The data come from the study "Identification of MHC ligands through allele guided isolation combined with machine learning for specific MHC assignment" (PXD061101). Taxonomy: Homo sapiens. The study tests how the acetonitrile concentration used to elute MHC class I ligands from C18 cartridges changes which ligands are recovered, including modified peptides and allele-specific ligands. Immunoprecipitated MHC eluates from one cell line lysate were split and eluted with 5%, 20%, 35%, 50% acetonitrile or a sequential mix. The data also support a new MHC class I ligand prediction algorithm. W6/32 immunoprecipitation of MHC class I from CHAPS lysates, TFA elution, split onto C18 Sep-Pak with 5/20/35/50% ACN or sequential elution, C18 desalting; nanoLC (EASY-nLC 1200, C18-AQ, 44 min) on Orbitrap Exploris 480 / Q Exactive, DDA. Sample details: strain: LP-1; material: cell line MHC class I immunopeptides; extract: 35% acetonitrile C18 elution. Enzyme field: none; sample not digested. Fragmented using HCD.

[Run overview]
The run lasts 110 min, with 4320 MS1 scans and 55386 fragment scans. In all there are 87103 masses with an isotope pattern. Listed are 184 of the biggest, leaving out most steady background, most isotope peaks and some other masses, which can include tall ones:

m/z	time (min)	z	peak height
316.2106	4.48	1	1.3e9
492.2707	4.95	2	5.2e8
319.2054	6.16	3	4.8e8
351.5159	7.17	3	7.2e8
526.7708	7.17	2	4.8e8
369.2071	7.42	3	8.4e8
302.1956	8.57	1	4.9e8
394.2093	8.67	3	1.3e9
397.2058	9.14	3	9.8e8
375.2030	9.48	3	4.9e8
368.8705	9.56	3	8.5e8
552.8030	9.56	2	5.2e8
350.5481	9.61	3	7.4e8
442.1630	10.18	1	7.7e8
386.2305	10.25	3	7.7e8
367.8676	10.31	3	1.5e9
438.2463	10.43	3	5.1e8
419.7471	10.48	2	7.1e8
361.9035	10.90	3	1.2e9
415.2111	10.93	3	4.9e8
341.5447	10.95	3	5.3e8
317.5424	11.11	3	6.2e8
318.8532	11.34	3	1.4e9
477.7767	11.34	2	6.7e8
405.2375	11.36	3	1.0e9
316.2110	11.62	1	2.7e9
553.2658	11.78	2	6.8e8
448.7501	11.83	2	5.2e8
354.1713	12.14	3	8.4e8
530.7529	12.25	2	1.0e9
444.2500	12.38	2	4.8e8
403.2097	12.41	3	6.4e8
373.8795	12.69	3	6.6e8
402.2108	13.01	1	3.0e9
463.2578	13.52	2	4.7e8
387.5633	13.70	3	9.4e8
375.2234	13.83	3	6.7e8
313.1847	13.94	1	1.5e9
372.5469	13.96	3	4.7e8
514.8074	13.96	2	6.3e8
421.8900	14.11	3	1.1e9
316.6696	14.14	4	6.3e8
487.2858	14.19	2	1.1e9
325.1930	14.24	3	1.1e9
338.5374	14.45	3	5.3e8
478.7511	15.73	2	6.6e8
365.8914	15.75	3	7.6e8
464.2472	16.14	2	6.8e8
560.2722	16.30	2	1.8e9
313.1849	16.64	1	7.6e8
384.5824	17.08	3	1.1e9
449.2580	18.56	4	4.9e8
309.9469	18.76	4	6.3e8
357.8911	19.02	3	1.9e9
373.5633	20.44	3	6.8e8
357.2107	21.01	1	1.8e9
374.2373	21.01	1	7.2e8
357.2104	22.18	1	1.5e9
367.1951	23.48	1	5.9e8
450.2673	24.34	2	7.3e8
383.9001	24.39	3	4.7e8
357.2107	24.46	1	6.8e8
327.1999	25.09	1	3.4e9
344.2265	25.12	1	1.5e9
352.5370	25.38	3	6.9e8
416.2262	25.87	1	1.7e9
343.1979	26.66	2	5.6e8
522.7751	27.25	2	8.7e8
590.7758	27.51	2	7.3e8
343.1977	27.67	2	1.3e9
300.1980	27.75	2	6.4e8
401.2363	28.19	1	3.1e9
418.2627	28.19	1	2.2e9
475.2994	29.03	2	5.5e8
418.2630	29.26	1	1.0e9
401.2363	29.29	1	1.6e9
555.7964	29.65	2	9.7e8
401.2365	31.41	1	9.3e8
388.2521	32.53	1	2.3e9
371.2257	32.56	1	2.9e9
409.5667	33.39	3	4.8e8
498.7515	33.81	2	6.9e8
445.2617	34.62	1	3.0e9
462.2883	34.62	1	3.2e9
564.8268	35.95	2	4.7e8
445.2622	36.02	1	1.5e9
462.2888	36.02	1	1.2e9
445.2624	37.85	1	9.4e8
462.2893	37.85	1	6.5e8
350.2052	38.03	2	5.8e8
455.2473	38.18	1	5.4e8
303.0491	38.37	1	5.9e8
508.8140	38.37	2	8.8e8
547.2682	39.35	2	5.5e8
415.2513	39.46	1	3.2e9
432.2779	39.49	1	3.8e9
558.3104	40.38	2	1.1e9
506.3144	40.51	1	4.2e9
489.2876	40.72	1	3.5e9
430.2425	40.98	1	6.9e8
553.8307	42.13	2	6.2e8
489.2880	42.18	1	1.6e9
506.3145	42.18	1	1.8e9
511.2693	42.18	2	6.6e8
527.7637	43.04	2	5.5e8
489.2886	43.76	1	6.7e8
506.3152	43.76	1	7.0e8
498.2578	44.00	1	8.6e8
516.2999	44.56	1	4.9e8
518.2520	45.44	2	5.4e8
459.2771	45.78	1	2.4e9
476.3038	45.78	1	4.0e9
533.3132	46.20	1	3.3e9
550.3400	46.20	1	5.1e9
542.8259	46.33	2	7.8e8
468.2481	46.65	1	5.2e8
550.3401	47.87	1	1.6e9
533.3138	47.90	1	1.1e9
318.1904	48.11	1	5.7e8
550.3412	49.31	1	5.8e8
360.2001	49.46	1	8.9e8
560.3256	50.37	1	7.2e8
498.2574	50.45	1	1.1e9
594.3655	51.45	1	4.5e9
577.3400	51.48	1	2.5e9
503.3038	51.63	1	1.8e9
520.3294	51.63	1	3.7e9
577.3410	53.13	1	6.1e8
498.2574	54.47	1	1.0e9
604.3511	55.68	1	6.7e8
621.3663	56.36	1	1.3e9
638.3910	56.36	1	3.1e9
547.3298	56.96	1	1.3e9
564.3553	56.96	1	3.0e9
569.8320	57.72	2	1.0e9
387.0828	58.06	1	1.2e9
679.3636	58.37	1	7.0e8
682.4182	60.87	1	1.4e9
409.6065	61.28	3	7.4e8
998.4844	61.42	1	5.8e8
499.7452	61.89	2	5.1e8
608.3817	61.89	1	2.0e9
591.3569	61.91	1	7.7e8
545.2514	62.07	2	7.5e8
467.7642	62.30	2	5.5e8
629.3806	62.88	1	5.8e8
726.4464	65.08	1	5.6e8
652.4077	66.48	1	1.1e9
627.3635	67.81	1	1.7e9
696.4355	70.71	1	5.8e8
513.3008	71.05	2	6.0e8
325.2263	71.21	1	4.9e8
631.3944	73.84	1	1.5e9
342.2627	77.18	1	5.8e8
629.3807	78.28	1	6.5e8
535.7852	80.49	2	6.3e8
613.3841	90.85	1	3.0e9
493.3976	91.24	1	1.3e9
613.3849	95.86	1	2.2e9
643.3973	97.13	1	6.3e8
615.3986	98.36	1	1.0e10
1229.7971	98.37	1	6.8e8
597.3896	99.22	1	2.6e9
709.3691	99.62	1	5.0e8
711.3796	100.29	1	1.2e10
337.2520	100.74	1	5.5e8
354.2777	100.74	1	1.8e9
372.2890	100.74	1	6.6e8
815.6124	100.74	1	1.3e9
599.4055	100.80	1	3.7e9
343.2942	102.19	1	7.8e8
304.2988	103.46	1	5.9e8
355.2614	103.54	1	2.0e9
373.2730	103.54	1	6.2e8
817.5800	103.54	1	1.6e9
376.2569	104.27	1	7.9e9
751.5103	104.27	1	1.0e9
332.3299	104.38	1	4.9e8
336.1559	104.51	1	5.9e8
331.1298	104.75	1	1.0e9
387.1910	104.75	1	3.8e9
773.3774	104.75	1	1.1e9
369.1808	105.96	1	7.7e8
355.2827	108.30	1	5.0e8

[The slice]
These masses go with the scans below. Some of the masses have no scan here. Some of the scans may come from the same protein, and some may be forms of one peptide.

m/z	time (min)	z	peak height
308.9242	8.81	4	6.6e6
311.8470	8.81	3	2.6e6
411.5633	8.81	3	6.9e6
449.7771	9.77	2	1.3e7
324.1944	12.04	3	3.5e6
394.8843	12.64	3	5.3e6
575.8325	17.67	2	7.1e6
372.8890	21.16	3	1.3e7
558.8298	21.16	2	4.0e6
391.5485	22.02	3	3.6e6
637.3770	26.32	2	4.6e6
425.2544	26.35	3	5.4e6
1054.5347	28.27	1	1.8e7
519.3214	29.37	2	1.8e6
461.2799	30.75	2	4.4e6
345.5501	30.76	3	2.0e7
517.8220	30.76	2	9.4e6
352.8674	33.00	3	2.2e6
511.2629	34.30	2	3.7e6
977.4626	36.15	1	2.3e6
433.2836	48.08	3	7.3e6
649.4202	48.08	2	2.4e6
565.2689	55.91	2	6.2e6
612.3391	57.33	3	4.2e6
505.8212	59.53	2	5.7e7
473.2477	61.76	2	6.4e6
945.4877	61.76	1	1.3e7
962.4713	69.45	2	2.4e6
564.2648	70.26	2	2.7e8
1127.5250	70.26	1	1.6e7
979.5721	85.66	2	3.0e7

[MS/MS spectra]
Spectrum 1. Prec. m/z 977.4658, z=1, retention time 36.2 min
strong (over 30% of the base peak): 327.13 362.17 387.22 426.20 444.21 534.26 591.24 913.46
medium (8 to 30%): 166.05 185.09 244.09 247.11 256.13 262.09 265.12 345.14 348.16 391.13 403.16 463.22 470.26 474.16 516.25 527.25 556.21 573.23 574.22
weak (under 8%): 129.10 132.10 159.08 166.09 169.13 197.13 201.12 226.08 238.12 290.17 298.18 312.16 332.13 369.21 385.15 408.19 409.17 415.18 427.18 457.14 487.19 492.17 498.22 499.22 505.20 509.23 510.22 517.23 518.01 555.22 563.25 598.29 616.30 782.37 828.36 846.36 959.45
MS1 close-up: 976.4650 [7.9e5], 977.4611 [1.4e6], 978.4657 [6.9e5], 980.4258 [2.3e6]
What each peak is:
- y1 +L, 132.10
- y3 +SA, 290.17
- y4 +P, 387.22
- y5 +M(+15.99), 534.26
- b2 +NE, 244.09
- b3 +T, 345.14
- b4 +V, 444.21
- b5 +M(+15.99), 591.24
- b8 +PSA, 846.36
- y4-H2O, 369.21
- y5-CH4SO, 470.26
- y5-H2O, 516.25
- b4-H2O, 426.20
- b4-NH3, 427.18
- b5-CH4SO, 527.25
- b5-H2O, 573.23
- b5-NH3, 574.22
- b8-CH4SO, 782.37
- b8-H2O, 828.36
- a5, 563.25
- prec-CH4SO, 913.46
- prec-H2O, 959.45
- internal SA, 159.08
- internal PS, 185.09
- internal TV, 201.12
- internal PSA-H2O, 238.12
- internal VM(+15.99), 247.11
- internal PSA, 256.13
- internal M(+15.99)PS, 332.13
- internal TVM(+15.99), 348.16
- internal M(+15.99)PSA, 403.16
Possible peptides:
1. NETVM(+15.99)PSAL - 90%

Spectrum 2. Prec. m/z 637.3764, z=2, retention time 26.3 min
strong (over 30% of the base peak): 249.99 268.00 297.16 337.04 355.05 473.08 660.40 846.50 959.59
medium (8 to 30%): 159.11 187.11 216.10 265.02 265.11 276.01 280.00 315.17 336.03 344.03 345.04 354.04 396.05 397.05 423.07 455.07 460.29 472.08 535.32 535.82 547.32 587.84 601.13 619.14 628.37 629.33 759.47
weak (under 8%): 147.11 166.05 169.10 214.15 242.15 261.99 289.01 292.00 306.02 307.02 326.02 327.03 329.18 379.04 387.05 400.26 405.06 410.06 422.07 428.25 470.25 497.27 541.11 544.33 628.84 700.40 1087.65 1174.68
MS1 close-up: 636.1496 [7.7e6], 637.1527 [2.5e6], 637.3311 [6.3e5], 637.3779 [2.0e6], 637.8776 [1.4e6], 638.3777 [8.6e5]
What each peak is:
- y1 +K, 147.11
- y5, 460.29
- y6 +S, 547.32
- y7 +L, 660.40
- y8 +V, 759.47
- y9 +S, 846.50
- y10 +I, 959.59
- y11 +Q, 1087.65
- y11^2, 544.33
- y12 +S, 1174.68
- y12^2, 587.84
- b2 +VS, 187.11
- b3 +Q, 315.17
- b4 +I, 428.25
- y11-H2O^2, 535.32
- y11-NH3^2, 535.82
- b2-H2O, 169.10
- b3-H2O, 297.16
- b5-H2O, 497.27
- a2, 159.11
- a4, 400.26
- prec-H2O^2, 628.37
- internal QI-CO, 214.15
- internal SQ, 216.10
- internal QI, 242.15
- internal SQI, 329.18
Possible peptides:
1. VSQISVLSGGKAK - 99%

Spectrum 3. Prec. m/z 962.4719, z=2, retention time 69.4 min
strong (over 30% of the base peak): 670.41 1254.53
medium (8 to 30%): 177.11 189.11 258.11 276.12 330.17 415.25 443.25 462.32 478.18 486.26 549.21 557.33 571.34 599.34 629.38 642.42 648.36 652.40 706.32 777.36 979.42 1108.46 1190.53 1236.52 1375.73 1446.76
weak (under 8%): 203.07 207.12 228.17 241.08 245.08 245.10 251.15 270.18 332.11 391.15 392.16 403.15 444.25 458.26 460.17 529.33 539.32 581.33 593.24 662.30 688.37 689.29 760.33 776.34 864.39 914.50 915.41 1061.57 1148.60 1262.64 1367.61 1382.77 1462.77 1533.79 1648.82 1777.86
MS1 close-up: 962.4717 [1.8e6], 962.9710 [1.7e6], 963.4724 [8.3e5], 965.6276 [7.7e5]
What each peak is:
- y2 +EQ, 276.12
- y3 +D, 391.15
- y4 +S, 478.18
- y5 +A, 549.21
- y6 +L, 662.30
- y7 +N, 776.34
- y11, 1254.53
- y12 +I, 1367.61
- b2 +VK, 228.17
- b4 +SE, 444.25
- b5 +I, 557.33
- b6 +I, 670.41
- b8 +PM(+15.99), 914.50
- b9 +F, 1061.57
- b10 +S, 1148.60
- b11 +N, 1262.64
- b12 +L, 1375.73
- b12^2, 688.37
- b13 +A, 1446.76
- b14 +S, 1533.79
- b15 +D, 1648.82
- b16 +E, 1777.86
- y2-H2O, 258.11
- y4-H2O, 460.17
- y11-CH4SO, 1190.53
- y11-H2O, 1236.52
- b5-H2O, 539.32
- b6-H2O, 652.40
- b13-CH4SO, 1382.77
- a5, 529.33
- a6, 642.42
- internal SD, 203.07
- internal DE, 245.08
- internal PM(+15.99), 245.10
- internal SEI, 330.17
- internal SDE, 332.11
- internal PM(+15.99)F, 392.16
- internal ASDE, 403.15
- internal SEII, 443.25
- internal KSEI, 458.26
- internal PM(+15.99)FSN, 593.24
- internal PM(+15.99)FSNL, 706.32
Possible peptides:
1. VKSEIIPM(+15.99)FSNLASDEQ - 99%

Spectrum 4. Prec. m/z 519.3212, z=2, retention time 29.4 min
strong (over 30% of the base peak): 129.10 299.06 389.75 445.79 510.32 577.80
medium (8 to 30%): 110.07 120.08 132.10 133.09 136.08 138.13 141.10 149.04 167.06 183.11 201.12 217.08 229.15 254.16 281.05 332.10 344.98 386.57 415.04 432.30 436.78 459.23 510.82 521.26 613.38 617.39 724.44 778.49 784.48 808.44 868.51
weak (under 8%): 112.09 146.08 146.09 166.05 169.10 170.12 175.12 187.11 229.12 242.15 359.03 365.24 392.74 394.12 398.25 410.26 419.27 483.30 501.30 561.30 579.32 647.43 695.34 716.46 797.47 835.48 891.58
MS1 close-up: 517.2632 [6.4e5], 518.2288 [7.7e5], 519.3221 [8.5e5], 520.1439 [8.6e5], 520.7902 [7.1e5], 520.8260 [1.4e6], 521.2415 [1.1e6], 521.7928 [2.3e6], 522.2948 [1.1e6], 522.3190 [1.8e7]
What each peak is:
- y5, 647.43
- y6 +H, 784.48
- y6^2, 392.74
- b2 +PR, 254.16
- b5 +HII, 617.39
- b6 +V, 716.46
- b7^2 +R, 436.78
- prec-H2O^2, 510.32
- imm. H, 110.07
- imm. R-NH3, 112.09
- imm. F, 120.08
Possible peptides:
1. PRHIIVRF - 80%
2. something else - 20%

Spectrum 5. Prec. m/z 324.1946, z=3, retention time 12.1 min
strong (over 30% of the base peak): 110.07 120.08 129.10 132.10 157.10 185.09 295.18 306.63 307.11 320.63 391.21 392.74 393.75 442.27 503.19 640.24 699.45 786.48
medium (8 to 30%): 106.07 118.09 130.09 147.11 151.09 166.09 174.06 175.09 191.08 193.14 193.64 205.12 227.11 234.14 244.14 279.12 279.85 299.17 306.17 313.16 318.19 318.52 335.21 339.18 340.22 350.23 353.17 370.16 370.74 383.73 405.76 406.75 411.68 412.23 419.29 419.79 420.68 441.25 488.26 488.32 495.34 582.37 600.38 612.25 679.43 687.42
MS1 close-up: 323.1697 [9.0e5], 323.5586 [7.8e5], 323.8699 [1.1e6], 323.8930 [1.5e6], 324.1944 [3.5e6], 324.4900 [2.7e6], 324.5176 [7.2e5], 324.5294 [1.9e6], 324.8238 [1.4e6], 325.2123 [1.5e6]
What each peak is:
- y1 +V, 118.09
- y2 +S, 205.12
- y6, 699.45
- y6^2, 350.23
- y7 +S, 786.48
- y7^2, 393.75
- y8^2 +P, 442.27
- y8^3, 295.18
- b2 +SP, 185.09
- b7^2, 383.73
- a2, 157.10
- prec-H2O^3, 318.19
- internal PRLK, 495.34
- internal PRLKS, 582.37
- internal PSPRLK, 679.43
Possible peptides:
1. SPSPRLKSV - 99%

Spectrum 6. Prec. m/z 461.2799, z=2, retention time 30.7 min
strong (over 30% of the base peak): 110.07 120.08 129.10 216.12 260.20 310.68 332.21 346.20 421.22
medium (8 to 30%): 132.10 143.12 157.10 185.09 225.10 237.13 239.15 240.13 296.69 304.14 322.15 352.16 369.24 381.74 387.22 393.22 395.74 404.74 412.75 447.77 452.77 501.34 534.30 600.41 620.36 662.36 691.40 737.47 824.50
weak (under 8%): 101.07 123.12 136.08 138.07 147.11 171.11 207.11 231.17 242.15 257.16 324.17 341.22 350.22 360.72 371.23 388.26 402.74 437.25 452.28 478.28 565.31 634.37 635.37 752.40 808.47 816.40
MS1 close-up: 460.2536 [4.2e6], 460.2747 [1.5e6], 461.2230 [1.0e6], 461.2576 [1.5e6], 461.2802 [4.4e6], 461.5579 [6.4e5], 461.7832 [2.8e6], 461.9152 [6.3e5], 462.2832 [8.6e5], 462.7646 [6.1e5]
What each peak is:
- y1 +L, 132.10
- y2 +K, 260.20
- y3 +Q, 388.26
- y4 +I, 501.34
- y5 +V, 600.41
- y6 +H, 737.47
- y6^2, 369.24
- y7 +S, 824.50
- y7^2, 412.75
- b2 +PS, 185.09
- b3 +H, 322.15
- b4 +V, 421.22
- b5 +I, 534.30
- b6 +Q, 662.36
- b7^2 +K, 395.74
- y3-NH3, 371.23
- y6-NH3^2, 360.72
- b3-H2O, 304.14
- b7-NH3^2, 387.22
- a2, 157.10
- a4, 393.22
- a6, 634.37
- prec-H2O^2, 452.28
- prec-NH3^2, 452.77
- internal SHV, 324.17
- internal VIQ, 341.22
- internal HVI, 350.22
- internal SHVI, 437.25
- internal HVIQ, 478.28
- imm. Q, 101.07
- imm. H, 110.07
Possible peptides:
1. PSHVIQKL - 99%

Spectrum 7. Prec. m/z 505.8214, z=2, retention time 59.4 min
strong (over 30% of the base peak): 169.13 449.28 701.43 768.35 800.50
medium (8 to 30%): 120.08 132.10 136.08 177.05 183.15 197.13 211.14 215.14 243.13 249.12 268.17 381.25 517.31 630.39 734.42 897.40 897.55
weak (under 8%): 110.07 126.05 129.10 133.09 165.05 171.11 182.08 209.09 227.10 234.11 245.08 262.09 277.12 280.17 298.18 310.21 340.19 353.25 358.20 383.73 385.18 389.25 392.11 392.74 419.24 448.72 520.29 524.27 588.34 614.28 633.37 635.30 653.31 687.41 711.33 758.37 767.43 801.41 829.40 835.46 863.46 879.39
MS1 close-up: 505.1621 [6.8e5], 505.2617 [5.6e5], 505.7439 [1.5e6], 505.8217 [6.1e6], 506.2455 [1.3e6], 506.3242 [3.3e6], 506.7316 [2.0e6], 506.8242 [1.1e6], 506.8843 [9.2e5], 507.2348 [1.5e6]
What each peak is:
- y1 +L, 132.10
- y3 +TR, 389.25
- y4 +Q, 517.31
- y5 +L, 630.39
- y6 +A, 701.43
- y7 +V, 800.50
- y8 +P, 897.55
- y8^2, 449.28
- b2 +LP, 211.14
- b3 +V, 310.21
- b4 +A, 381.25
- a2, 183.15
- a4, 353.25
- internal PV-CO, 169.13
- internal VA, 171.11
- internal PV, 197.13
- internal PVA, 268.17
Possible peptides:
1. LPVALQTRL - 95%

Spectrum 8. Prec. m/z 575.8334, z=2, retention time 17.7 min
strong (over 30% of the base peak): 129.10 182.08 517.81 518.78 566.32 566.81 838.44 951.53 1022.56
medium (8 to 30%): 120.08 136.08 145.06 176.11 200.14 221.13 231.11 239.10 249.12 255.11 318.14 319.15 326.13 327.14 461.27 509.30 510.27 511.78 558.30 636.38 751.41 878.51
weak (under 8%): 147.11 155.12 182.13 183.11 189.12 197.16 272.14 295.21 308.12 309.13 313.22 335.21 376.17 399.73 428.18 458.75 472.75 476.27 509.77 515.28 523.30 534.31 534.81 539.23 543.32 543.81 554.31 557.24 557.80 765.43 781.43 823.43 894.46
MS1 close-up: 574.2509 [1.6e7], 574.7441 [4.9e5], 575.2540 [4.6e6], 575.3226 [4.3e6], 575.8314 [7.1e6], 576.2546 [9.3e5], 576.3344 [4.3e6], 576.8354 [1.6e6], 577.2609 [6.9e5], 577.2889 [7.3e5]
What each peak is:
- y1 +K, 147.11
- y4 +GRY, 523.30
- y5 +L, 636.38
- y6 +D, 751.41
- y7 +S, 838.44
- y8 +L, 951.53
- y8^2, 476.27
- y9 +A, 1022.56
- y9^2, 511.78
- b2 +KA, 200.14
- b3 +L, 313.22
- b5 +SD, 515.28
- y1-H2O, 129.10
- b2-H2O, 182.13
- b2-NH3, 183.11
- b3-H2O, 295.21
- imm. Y, 136.08
Possible peptides:
1. KALSDLGRYK - 99%

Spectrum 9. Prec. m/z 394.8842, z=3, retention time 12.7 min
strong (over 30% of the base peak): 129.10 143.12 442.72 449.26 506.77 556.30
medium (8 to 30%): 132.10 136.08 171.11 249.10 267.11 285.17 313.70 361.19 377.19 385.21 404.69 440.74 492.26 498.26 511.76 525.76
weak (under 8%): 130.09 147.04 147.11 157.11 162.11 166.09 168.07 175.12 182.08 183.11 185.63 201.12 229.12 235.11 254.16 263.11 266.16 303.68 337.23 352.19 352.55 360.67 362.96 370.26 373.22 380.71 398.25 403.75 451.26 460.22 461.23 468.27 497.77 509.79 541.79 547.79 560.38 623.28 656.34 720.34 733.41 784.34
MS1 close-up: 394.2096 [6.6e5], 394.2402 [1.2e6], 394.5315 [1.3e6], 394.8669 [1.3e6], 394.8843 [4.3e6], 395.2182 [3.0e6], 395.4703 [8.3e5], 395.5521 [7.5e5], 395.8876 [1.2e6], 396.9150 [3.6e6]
What each peak is:
- y1 +K, 147.11
- y6^2, 449.26
- y7^2 +D, 506.77
- y8^2 +V, 556.30
- b2 +AV, 171.11
- y1-H2O, 129.10
- y1-NH3, 130.09
- y5-NH3, 733.41
- y6-NH3^2, 440.74
- y7-H2O^2, 497.77
- y7-NH3^2, 498.26
- y8-NH3^2, 547.79
- a2, 143.12
- internal QR, 285.17
- imm. Y, 136.08
Possible peptides:
1. AVDFQRRYK - 99%

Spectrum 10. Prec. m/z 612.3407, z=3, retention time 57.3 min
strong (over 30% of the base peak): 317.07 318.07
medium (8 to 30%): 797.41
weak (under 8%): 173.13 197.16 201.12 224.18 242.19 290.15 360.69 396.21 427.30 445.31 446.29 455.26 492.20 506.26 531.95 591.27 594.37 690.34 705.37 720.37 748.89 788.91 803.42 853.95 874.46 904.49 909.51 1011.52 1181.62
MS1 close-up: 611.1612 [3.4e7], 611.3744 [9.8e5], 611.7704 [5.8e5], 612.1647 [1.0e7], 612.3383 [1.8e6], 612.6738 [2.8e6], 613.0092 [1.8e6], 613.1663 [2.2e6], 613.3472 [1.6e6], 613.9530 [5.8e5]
What each peak is:
- y2 +RD, 290.15
- y4 +SD, 492.20
- y5 +V, 591.27
- y6 +V, 690.34
- y7 +I, 803.42
- y8 +A, 874.46
- y9 +H, 1011.52
- y9^2, 506.26
- y11 +GL, 1181.62
- y13^2 +VE, 705.37
- y14^2 +S, 748.89
- y15^2 +P, 797.41
- y15^3, 531.95
- y16^2 +L, 853.95
- b2 +KL, 242.19
- b2-H2O, 224.18
Possible peptides:
1. KLPSVEGLHAIVVSDRD - 99%

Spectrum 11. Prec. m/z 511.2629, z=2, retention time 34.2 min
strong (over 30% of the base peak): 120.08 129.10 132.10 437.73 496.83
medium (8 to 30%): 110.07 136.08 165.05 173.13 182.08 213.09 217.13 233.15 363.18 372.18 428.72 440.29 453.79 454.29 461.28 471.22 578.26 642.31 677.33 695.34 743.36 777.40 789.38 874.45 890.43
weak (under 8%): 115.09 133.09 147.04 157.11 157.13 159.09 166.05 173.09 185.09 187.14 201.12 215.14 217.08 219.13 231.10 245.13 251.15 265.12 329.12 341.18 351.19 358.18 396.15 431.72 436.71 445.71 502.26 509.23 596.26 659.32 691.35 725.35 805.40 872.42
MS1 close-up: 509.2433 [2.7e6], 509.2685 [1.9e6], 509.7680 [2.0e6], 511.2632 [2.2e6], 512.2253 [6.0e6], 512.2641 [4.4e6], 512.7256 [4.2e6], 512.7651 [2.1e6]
What each peak is:
- y1 +I, 132.10
- y2 +T, 233.15
- y7, 777.40
- y8 +P, 874.45
- y8^2, 437.73
- b2 +FP, 245.13
- b7, 789.38
- b8 +T, 890.43
- b8^2, 445.71
- y2-H2O, 215.14
- y8-H2O^2, 428.72
- b4-NH3, 471.22
- b8-H2O, 872.42
- b8-H2O^2, 436.71
- a2, 217.13
- prec-H2O^2, 502.26
- internal AT, 173.09
- internal PD-CO, 185.09
- internal PD, 213.09
- internal TE, 231.10
- internal PDK, 341.18
- internal PDKTEA, 642.31
- imm. F, 120.08
Possible peptides:
1. FPDKTEATI - 95%

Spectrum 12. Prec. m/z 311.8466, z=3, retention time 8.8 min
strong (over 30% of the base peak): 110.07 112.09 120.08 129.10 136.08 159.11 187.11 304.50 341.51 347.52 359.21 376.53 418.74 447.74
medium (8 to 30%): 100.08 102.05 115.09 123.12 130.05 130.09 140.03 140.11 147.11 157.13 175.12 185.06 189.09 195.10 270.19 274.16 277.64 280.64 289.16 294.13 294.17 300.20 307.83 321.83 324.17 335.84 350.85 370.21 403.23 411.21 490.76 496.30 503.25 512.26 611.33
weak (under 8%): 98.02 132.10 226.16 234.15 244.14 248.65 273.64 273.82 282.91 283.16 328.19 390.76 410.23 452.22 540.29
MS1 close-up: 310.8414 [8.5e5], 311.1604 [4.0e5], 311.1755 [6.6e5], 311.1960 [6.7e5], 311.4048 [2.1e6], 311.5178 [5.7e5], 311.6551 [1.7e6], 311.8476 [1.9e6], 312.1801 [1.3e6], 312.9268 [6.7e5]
What each peak is:
- y1 +R, 175.12
- y3 +EV, 403.23
- y4 +H, 540.29
- y5 +A, 611.33
- y6^2 +K, 370.21
- y7^2 +P, 418.74
- y7-NH3^2, 410.23
- imm. E, 102.05
- imm. H, 110.07
- imm. R-NH3, 112.09
Possible peptides:
1. PPKAHEVR - 90%

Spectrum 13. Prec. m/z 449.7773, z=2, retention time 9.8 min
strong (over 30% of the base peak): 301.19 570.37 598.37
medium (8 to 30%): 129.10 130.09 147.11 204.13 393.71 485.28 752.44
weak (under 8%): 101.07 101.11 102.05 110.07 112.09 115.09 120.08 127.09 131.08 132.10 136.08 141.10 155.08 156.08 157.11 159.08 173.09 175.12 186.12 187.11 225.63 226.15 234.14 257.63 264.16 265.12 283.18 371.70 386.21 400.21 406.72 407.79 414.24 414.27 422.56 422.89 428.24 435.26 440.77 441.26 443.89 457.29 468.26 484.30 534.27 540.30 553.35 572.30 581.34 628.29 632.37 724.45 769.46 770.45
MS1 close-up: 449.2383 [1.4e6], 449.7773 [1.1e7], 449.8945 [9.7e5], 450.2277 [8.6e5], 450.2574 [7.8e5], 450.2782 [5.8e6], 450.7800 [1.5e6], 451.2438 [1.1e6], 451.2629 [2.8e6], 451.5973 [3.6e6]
What each peak is:
- y1 +K, 147.11
- y2 +G, 204.13
- y3 +P, 301.19
- y4 +L, 414.27
- b5, 485.28
- b6 +L, 598.37
- b8 +PG, 752.44
- y1-H2O, 129.10
- y1-NH3, 130.09
- y2-H2O, 186.12
- y2-NH3, 187.11
- y3-H2O, 283.18
- b5-NH3, 468.26
- b5-H2O^2, 234.14
- b6-NH3, 581.34
- a5, 457.29
- a6, 570.37
- a8, 724.45
- prec-H2O^2, 440.77
- prec-NH3^2, 441.26
- internal PG-CO, 127.09
- internal GT-CO, 131.08
- internal PG, 155.08
- internal GT, 159.08
- internal TA, 173.09
- imm. K, 101.11
- imm. R-NH3, 112.09
Possible peptides:
1. RVGTALPGK - 99%

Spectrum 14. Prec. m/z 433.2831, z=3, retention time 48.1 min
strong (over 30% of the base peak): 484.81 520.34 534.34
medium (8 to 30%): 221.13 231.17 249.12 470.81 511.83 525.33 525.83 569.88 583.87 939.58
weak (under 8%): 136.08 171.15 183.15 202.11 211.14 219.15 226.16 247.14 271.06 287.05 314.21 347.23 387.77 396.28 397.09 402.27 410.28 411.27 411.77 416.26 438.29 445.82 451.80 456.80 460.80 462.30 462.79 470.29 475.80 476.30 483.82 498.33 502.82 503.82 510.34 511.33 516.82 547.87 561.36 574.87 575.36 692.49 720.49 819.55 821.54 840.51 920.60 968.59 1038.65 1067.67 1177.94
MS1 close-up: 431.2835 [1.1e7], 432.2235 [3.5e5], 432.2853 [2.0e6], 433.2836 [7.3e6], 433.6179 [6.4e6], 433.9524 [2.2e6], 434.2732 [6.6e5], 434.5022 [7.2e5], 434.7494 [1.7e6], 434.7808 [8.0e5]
What each peak is:
- y2 +VL, 231.17
- b2 +KP, 226.16
- b6, 720.49
- b7 +T, 821.54
- b7^2, 411.27
- b8 +F, 968.59
- b8^2, 484.81
- b9 +V, 1067.67
- b9^2, 534.34
- b10^2 +V, 583.87
- b7-H2O^2, 402.27
- b8-H2O^2, 475.80
- b8-NH3^2, 476.30
- b9-H2O^2, 525.33
- b9-NH3^2, 525.83
- b10-H2O^2, 574.87
- b10-NH3^2, 575.36
- a6, 692.49
- internal PI-CO, 183.15
- internal PI, 211.14
- internal FV-CO, 219.15
- internal TF-CO, 221.13
- internal FV, 247.14
- internal TF, 249.12
Possible peptides:
1. KPRKPITFVVL - 99%

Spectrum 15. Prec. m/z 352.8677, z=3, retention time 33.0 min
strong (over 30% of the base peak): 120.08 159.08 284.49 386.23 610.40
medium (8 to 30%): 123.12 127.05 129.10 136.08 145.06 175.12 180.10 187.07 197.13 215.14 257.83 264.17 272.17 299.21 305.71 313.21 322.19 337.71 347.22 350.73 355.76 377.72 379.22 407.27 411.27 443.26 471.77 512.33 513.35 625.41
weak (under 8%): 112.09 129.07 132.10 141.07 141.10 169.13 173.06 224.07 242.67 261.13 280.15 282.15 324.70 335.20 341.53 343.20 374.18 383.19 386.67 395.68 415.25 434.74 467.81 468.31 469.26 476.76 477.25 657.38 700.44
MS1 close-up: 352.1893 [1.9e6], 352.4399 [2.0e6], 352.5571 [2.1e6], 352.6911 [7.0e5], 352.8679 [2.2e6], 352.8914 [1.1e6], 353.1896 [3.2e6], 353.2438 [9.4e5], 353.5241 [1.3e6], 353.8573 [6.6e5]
What each peak is:
- y1 +R, 175.12
- y4 +PKL, 513.35
- y5 +P, 610.40
- y5^2, 305.71
- y6^2 +M(+15.99), 379.22
- b2 +DA, 187.07
- y6-CH4SO^2, 347.22
- a2, 159.08
- imm. R-NH3, 112.09
Possible peptides:
1. DALM(+15.99)PPKLR - 99%

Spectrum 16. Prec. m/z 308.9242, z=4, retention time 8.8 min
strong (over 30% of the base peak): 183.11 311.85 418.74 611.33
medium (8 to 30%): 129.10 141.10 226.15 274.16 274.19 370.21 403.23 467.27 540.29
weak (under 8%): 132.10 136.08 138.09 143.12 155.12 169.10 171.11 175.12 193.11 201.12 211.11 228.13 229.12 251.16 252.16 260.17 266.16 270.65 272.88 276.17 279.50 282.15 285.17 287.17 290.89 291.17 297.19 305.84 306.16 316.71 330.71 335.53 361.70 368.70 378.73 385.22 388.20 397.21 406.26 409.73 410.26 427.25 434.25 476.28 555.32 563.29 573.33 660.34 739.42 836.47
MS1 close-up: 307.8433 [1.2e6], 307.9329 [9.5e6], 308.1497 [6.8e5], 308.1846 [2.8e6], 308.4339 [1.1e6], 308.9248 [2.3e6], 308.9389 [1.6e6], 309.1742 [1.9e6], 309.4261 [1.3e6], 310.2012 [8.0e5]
Against scan 12, the neutral mass is about 299.15 Da heavier. Recurring here: that scan's y1, y3, y4, y5, y6^2 and y7^2.
What each peak is:
- y1 +R, 175.12
- y2 +V, 274.19
- y3 +E, 403.23
- y4 +H, 540.29
- y4^2, 270.65
- y5 +A, 611.33
- y5^2, 306.16
- y6 +K, 739.42
- y6^2, 370.21
- y7 +P, 836.47
- y7^2, 418.74
- y7^3, 279.50
- y8^2 +P, 467.27
- y8^3, 311.85
- y9^3 +A, 335.53
- b2 +EV, 229.12
- b4 +AP, 397.21
- y3-H2O, 385.22
- y3-H2O^2, 193.11
- y6-NH3^2, 361.70
- y7-H2O^2, 409.73
- b2-H2O, 211.11
- b3-H2O, 282.15
- a2, 201.12
- internal AP-CO, 141.10
- internal VA-CO, 143.12
- internal AP, 169.10
- internal VA, 171.11
- internal PK, 226.15
- internal PKA, 297.19
- internal PKAH, 434.25
- internal PKAHE, 563.29
- internal PPKAHE, 660.34
Possible peptides:
1. EVAPPKAHEVR - 99%

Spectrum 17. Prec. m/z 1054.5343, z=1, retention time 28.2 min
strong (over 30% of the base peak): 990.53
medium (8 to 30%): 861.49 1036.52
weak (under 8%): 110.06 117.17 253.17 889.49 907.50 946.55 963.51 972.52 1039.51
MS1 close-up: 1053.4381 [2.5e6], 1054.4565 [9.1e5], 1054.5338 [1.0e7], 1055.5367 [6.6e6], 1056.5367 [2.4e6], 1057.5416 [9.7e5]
What each peak is:
- b8, 889.49
- a8, 861.49
- prec-CH4SO, 990.53
- prec-H2O, 1036.52
Possible peptides:
1. LRFQSSAVM(+15.99) - 60%
2. something else - 40%

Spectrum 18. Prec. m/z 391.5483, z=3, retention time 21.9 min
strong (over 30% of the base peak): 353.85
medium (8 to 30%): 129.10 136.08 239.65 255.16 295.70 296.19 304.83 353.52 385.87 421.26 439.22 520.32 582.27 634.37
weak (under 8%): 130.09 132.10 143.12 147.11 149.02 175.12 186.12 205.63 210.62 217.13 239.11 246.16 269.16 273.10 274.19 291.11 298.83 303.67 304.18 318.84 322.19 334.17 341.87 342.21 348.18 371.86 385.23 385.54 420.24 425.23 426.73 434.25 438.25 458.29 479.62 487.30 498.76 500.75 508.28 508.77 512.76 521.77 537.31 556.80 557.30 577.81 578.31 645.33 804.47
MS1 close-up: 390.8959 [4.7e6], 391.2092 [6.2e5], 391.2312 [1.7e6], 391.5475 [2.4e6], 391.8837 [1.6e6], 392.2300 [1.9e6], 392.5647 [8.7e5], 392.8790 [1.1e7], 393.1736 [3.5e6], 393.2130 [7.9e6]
What each peak is:
- y1 +L, 132.10
- y4^2 +RRF, 296.19
- y7^2 +FYD, 508.77
- b2 +RF, 304.18
- b4 +YD, 582.27
- b6-NH3^2, 439.22
- b7-NH3^2, 512.76
- prec-H2O^3, 385.54
- prec-NH3^3, 385.87
- imm. Y, 136.08
Possible peptides:
1. RFYDRRFL - 95%
Likely also present: HTKAVNVVRF [z=3] - b2 239.11, y2 322.19, y3 421.26, b4 438.25, y4 520.32, b5 537.31, y5 634.37, y7 804.47

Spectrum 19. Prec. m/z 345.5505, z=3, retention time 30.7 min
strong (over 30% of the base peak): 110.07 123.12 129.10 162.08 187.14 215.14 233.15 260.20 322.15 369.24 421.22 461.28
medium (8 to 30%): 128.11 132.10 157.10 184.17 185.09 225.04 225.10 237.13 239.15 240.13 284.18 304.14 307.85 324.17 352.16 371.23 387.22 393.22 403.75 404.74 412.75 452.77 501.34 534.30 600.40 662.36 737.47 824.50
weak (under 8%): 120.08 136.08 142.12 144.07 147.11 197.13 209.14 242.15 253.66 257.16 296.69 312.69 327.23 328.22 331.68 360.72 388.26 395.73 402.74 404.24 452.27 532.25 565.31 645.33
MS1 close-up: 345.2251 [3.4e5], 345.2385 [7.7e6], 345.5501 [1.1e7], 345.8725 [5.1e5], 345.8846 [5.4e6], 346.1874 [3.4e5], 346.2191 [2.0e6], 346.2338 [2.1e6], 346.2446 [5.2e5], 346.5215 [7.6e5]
Against scan 6, this peptide measures about 113.08 Da heavier. The peaks in common include scan 6's y2, y3, y4, y5, y6, y6^2, y7 and y7^2. Shifted by that mass, divided by the ion's charge: scan 6's b4 to 534.30 (b5 here), b7^2 to 452.27 (b8^2 here).
What each peak is:
- y1 +L, 132.10
- y2 +K, 260.20
- y3 +Q, 388.26
- y4 +I, 501.34
- y5 +V, 600.40
- y6 +H, 737.47
- y6^2, 369.24
- y7 +S, 824.50
- y7^2, 412.75
- y8^2 +P, 461.28
- y8^3, 307.85
- b5, 534.30
- b8^2 +IQK, 452.27
- y3-NH3, 371.23
- y6-NH3^2, 360.72
- y7-H2O^2, 403.75
- y7-NH3^2, 404.24
- y8-NH3^2, 452.77
- internal PSH-H2O, 304.14
- internal PSH, 322.15
- internal SHV, 324.17
- internal PSHV, 421.22
- internal PSHVIQ, 662.36
- imm. H, 110.07
Possible peptides:
1. IPSHVIQKL - 99%

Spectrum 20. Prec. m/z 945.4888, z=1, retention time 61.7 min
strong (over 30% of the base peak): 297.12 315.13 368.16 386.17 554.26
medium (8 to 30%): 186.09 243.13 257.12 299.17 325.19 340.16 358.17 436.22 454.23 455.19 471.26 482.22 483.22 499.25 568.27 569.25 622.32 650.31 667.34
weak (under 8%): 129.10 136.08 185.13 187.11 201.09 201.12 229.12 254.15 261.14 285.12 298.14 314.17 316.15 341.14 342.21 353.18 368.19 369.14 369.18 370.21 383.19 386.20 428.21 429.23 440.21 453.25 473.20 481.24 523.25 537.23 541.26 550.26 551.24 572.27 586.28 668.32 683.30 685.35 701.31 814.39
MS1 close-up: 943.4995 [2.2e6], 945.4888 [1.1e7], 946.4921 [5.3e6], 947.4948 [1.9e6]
What each peak is:
- y2 +EL, 261.14
- b2 +EA, 201.09
- b3 +N, 315.13
- b4 +A, 386.17
- b5 +I, 499.25
- b6 +S, 586.28
- b7 +V, 685.35
- b8 +E, 814.39
- y2-H2O, 243.13
- y4-H2O, 429.23
- b4-H2O, 368.16
- b4-NH3, 369.14
- b5-H2O, 481.24
- b5-NH3, 482.22
- b6-H2O, 568.27
- b6-NH3, 569.25
- b7-H2O, 667.34
- b7-NH3, 668.32
- a4, 358.17
- a5, 471.26
- internal AI, 185.13
- internal AN, 186.09
- internal SV, 187.11
- internal IS, 201.12
- internal VE, 229.12
- internal ANA, 257.12
- internal SVE-H2O, 298.14
- internal NAI, 299.17
- internal SVE, 316.15
- internal ANAI, 370.21
Possible peptides:
1. EANAISVEL - 99%

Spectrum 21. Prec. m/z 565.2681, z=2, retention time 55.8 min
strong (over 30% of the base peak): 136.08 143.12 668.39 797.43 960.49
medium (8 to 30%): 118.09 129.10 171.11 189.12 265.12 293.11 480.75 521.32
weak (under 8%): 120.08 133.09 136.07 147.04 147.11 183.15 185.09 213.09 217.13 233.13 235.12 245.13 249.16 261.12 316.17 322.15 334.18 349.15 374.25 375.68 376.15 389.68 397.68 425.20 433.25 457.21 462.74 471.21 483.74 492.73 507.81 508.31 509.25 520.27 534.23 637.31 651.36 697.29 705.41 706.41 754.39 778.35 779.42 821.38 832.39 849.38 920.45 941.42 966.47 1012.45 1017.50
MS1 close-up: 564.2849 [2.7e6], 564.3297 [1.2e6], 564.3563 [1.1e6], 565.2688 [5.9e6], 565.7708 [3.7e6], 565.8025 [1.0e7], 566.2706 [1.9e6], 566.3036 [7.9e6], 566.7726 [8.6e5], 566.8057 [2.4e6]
What each peak is:
- y1 +V, 118.09
- y2 +A, 189.12
- y4 +PF, 433.25
- y5 +S, 520.27
- y7 +PH, 754.39
- y9 +PD, 966.47
- y9^2, 483.74
- b2 +YP, 261.12
- b3 +D, 376.15
- b6 +PHS, 697.29
- b6^2, 349.15
- b7^2 +P, 397.68
- b8 +F, 941.42
- b8^2, 471.21
- b9 +A, 1012.45
- y2-H2O, 171.11
- a2, 233.13
- internal PFA, 316.17
- internal PHS, 322.15
- internal PDPHS, 534.23
- internal PHSPFA, 637.31
- imm. F, 120.08
- imm. Y, 136.08
Possible peptides:
1. YPDPHSPFAV - 99%

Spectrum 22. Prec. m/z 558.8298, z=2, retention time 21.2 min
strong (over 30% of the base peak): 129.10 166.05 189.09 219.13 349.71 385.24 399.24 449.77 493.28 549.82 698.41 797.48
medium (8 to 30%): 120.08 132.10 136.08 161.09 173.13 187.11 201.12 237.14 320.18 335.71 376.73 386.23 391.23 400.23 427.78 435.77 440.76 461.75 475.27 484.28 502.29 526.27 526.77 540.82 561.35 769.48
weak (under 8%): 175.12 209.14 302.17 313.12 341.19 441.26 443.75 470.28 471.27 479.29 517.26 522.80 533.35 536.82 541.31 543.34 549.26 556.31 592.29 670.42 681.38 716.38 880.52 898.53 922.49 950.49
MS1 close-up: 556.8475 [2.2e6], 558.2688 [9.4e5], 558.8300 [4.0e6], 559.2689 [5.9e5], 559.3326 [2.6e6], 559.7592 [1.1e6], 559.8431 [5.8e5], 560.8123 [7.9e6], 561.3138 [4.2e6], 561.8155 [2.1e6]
What each peak is:
- y1 +L, 132.10
- y2 +S, 219.13
- y3 +T, 320.18
- y5 +HV, 556.31
- b4, 561.35
- b5 +H, 698.41
- b5^2, 349.71
- b6 +V, 797.48
- b6^2, 399.24
- b7 +T, 898.53
- b7^2, 449.77
- b8^2 +S, 493.28
- y2-H2O, 201.12
- y3-H2O, 302.17
- b4-H2O, 543.34
- b5-NH3, 681.38
- b5-NH3^2, 341.19
- b7-H2O, 880.52
- b7-H2O^2, 440.76
- b7-NH3^2, 441.26
- b8-H2O^2, 484.28
- a4, 533.35
- a5, 670.42
- a6, 769.48
- prec-H2O^2, 549.82
- internal TS-CO, 161.09
- internal TS, 189.09
- internal HV-CO, 209.14
- internal HV, 237.14
- imm. Y, 136.08
Possible peptides:
1. KRYLHVTSL - 99%

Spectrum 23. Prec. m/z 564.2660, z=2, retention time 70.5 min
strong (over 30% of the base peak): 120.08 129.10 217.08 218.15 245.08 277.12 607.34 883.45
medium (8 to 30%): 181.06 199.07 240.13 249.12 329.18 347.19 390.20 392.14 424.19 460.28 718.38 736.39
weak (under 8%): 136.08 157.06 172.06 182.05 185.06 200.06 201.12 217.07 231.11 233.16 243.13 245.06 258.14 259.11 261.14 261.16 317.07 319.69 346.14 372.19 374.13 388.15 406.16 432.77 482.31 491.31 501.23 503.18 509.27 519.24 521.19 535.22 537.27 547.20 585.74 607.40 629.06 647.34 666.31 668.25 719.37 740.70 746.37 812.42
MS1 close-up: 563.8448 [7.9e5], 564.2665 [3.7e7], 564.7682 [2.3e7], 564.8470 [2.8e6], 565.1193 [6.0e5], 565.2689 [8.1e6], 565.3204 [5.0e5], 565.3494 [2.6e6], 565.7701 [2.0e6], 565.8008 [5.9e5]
What each peak is:
- y2 +KA, 218.15
- y3 +E, 347.19
- y4 +L, 460.28
- y5 +F, 607.34
- y6 +E, 736.39
- y7 +F, 883.45
- b2 +DE, 245.08
- b3 +F, 392.14
- b4 +E, 521.19
- b5 +F, 668.25
- y2-NH3, 201.12
- y3-H2O, 329.18
- y6-H2O, 718.38
- b3-H2O, 374.13
- b4-H2O, 503.18
- a2, 217.08
- internal FL-CO, 233.16
- internal EK-H2O, 240.13
- internal LE, 243.13
- internal EF-CO, 249.12
- internal EK, 258.14
- internal EF-H2O, 259.11
- internal FL, 261.16
- internal EF, 277.12
- internal EFL-H2O, 372.19
- internal EFE-H2O, 388.15
- internal EFL, 390.20
- internal EFE, 406.16
- internal FEF, 424.19
- internal EFLE, 519.24
- internal FEFL, 537.27
- imm. F, 120.08
Possible peptides:
1. DEFEFLEKA - 99%

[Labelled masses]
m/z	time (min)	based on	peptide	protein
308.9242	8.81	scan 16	EVAPPKAHEVR	ADH1A (or a close relative)
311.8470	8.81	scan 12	PPKAHEVR	ADH1A (or a close relative)
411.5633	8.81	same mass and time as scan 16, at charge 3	EVAPPKAHEVR	ADH1A (or a close relative)
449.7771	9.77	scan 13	RVGTALPGK	GBE1
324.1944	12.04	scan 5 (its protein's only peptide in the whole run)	SPSPRLKSV	ABHD3 (rests on one peptide)
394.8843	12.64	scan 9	AVDFQRRYK	GBE1
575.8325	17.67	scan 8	KALSDLGRYK	ZC3H7A
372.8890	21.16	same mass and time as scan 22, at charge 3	KRYLHVTSL	CUL7
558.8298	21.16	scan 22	KRYLHVTSL	CUL7
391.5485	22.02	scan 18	RFYDRRFL	NDUFB5
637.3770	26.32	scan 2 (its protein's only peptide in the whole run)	VSQISVLSGGKAK	ARPC1B (rests on one peptide)
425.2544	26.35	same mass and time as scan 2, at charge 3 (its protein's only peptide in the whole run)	VSQISVLSGGKAK	ARPC1B (rests on one peptide)
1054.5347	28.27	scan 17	LRFQSSAVM(+15.99) (uncertain)	H3C1 (or a close relative), if the peptide is right
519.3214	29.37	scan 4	PRHIIVRF (uncertain)	L1RE1, if the peptide is right
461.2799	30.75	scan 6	PSHVIQKL	POLI
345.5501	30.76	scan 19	IPSHVIQKL	POLI
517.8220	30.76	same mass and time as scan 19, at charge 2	IPSHVIQKL	POLI
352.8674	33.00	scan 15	DALM(+15.99)PPKLR	ETV3
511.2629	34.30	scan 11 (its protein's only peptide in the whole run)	FPDKTEATI	RAB33A (rests on one peptide)
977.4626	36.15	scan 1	NETVM(+15.99)PSAL	ZC3H7A
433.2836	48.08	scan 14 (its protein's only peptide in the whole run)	KPRKPITFVVL	METTL16 (rests on one peptide)
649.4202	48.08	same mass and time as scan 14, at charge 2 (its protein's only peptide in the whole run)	KPRKPITFVVL	METTL16 (rests on one peptide)
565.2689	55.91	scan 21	YPDPHSPFAV	ETV3
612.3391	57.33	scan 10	KLPSVEGLHAIVVSDRD	LAMTOR3
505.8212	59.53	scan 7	LPVALQTRL	PQBP1
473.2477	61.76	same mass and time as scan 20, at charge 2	EANAISVEL	KIF1B (or a close relative)
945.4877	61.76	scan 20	EANAISVEL	KIF1B (or a close relative)
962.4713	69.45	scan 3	VKSEIIPM(+15.99)FSNLASDEQ	PPP2R1A
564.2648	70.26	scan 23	DEFEFLEKA	TRIM25
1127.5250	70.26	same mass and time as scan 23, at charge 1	DEFEFLEKA	TRIM25
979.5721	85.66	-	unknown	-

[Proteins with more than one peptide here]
- Scans 1 and 8: 2 peptides of Zinc finger CCCH domain-containing protein 7A (ZC3H7A, Q8IWR0). These scans cover residues 131-140 and 297-305 of its 971 residues.
- Scans 6 and 19: 2 peptides of DNA polymerase iota (POLI, Q9UNA4). These scans cover residues 389-397 of its 740 residues.
- Scans 9 and 13: 2 peptides of 1,4-alpha-glucan-branching enzyme (GBE1, Q04446). These scans cover residues 42-50 and 637-645 of its 702 residues.
- Scans 12 and 16: 2 peptides of Alcohol dehydrogenase 1A (ADH1A, P07327). These scans cover residues 28-38 of its 375 residues. Each could also come from a close relative.
- Scans 15 and 21: 2 peptides of ETS translocation variant 3 (ETV3, P41162). These scans cover residues 240-249 and 467-475 of its 512 residues.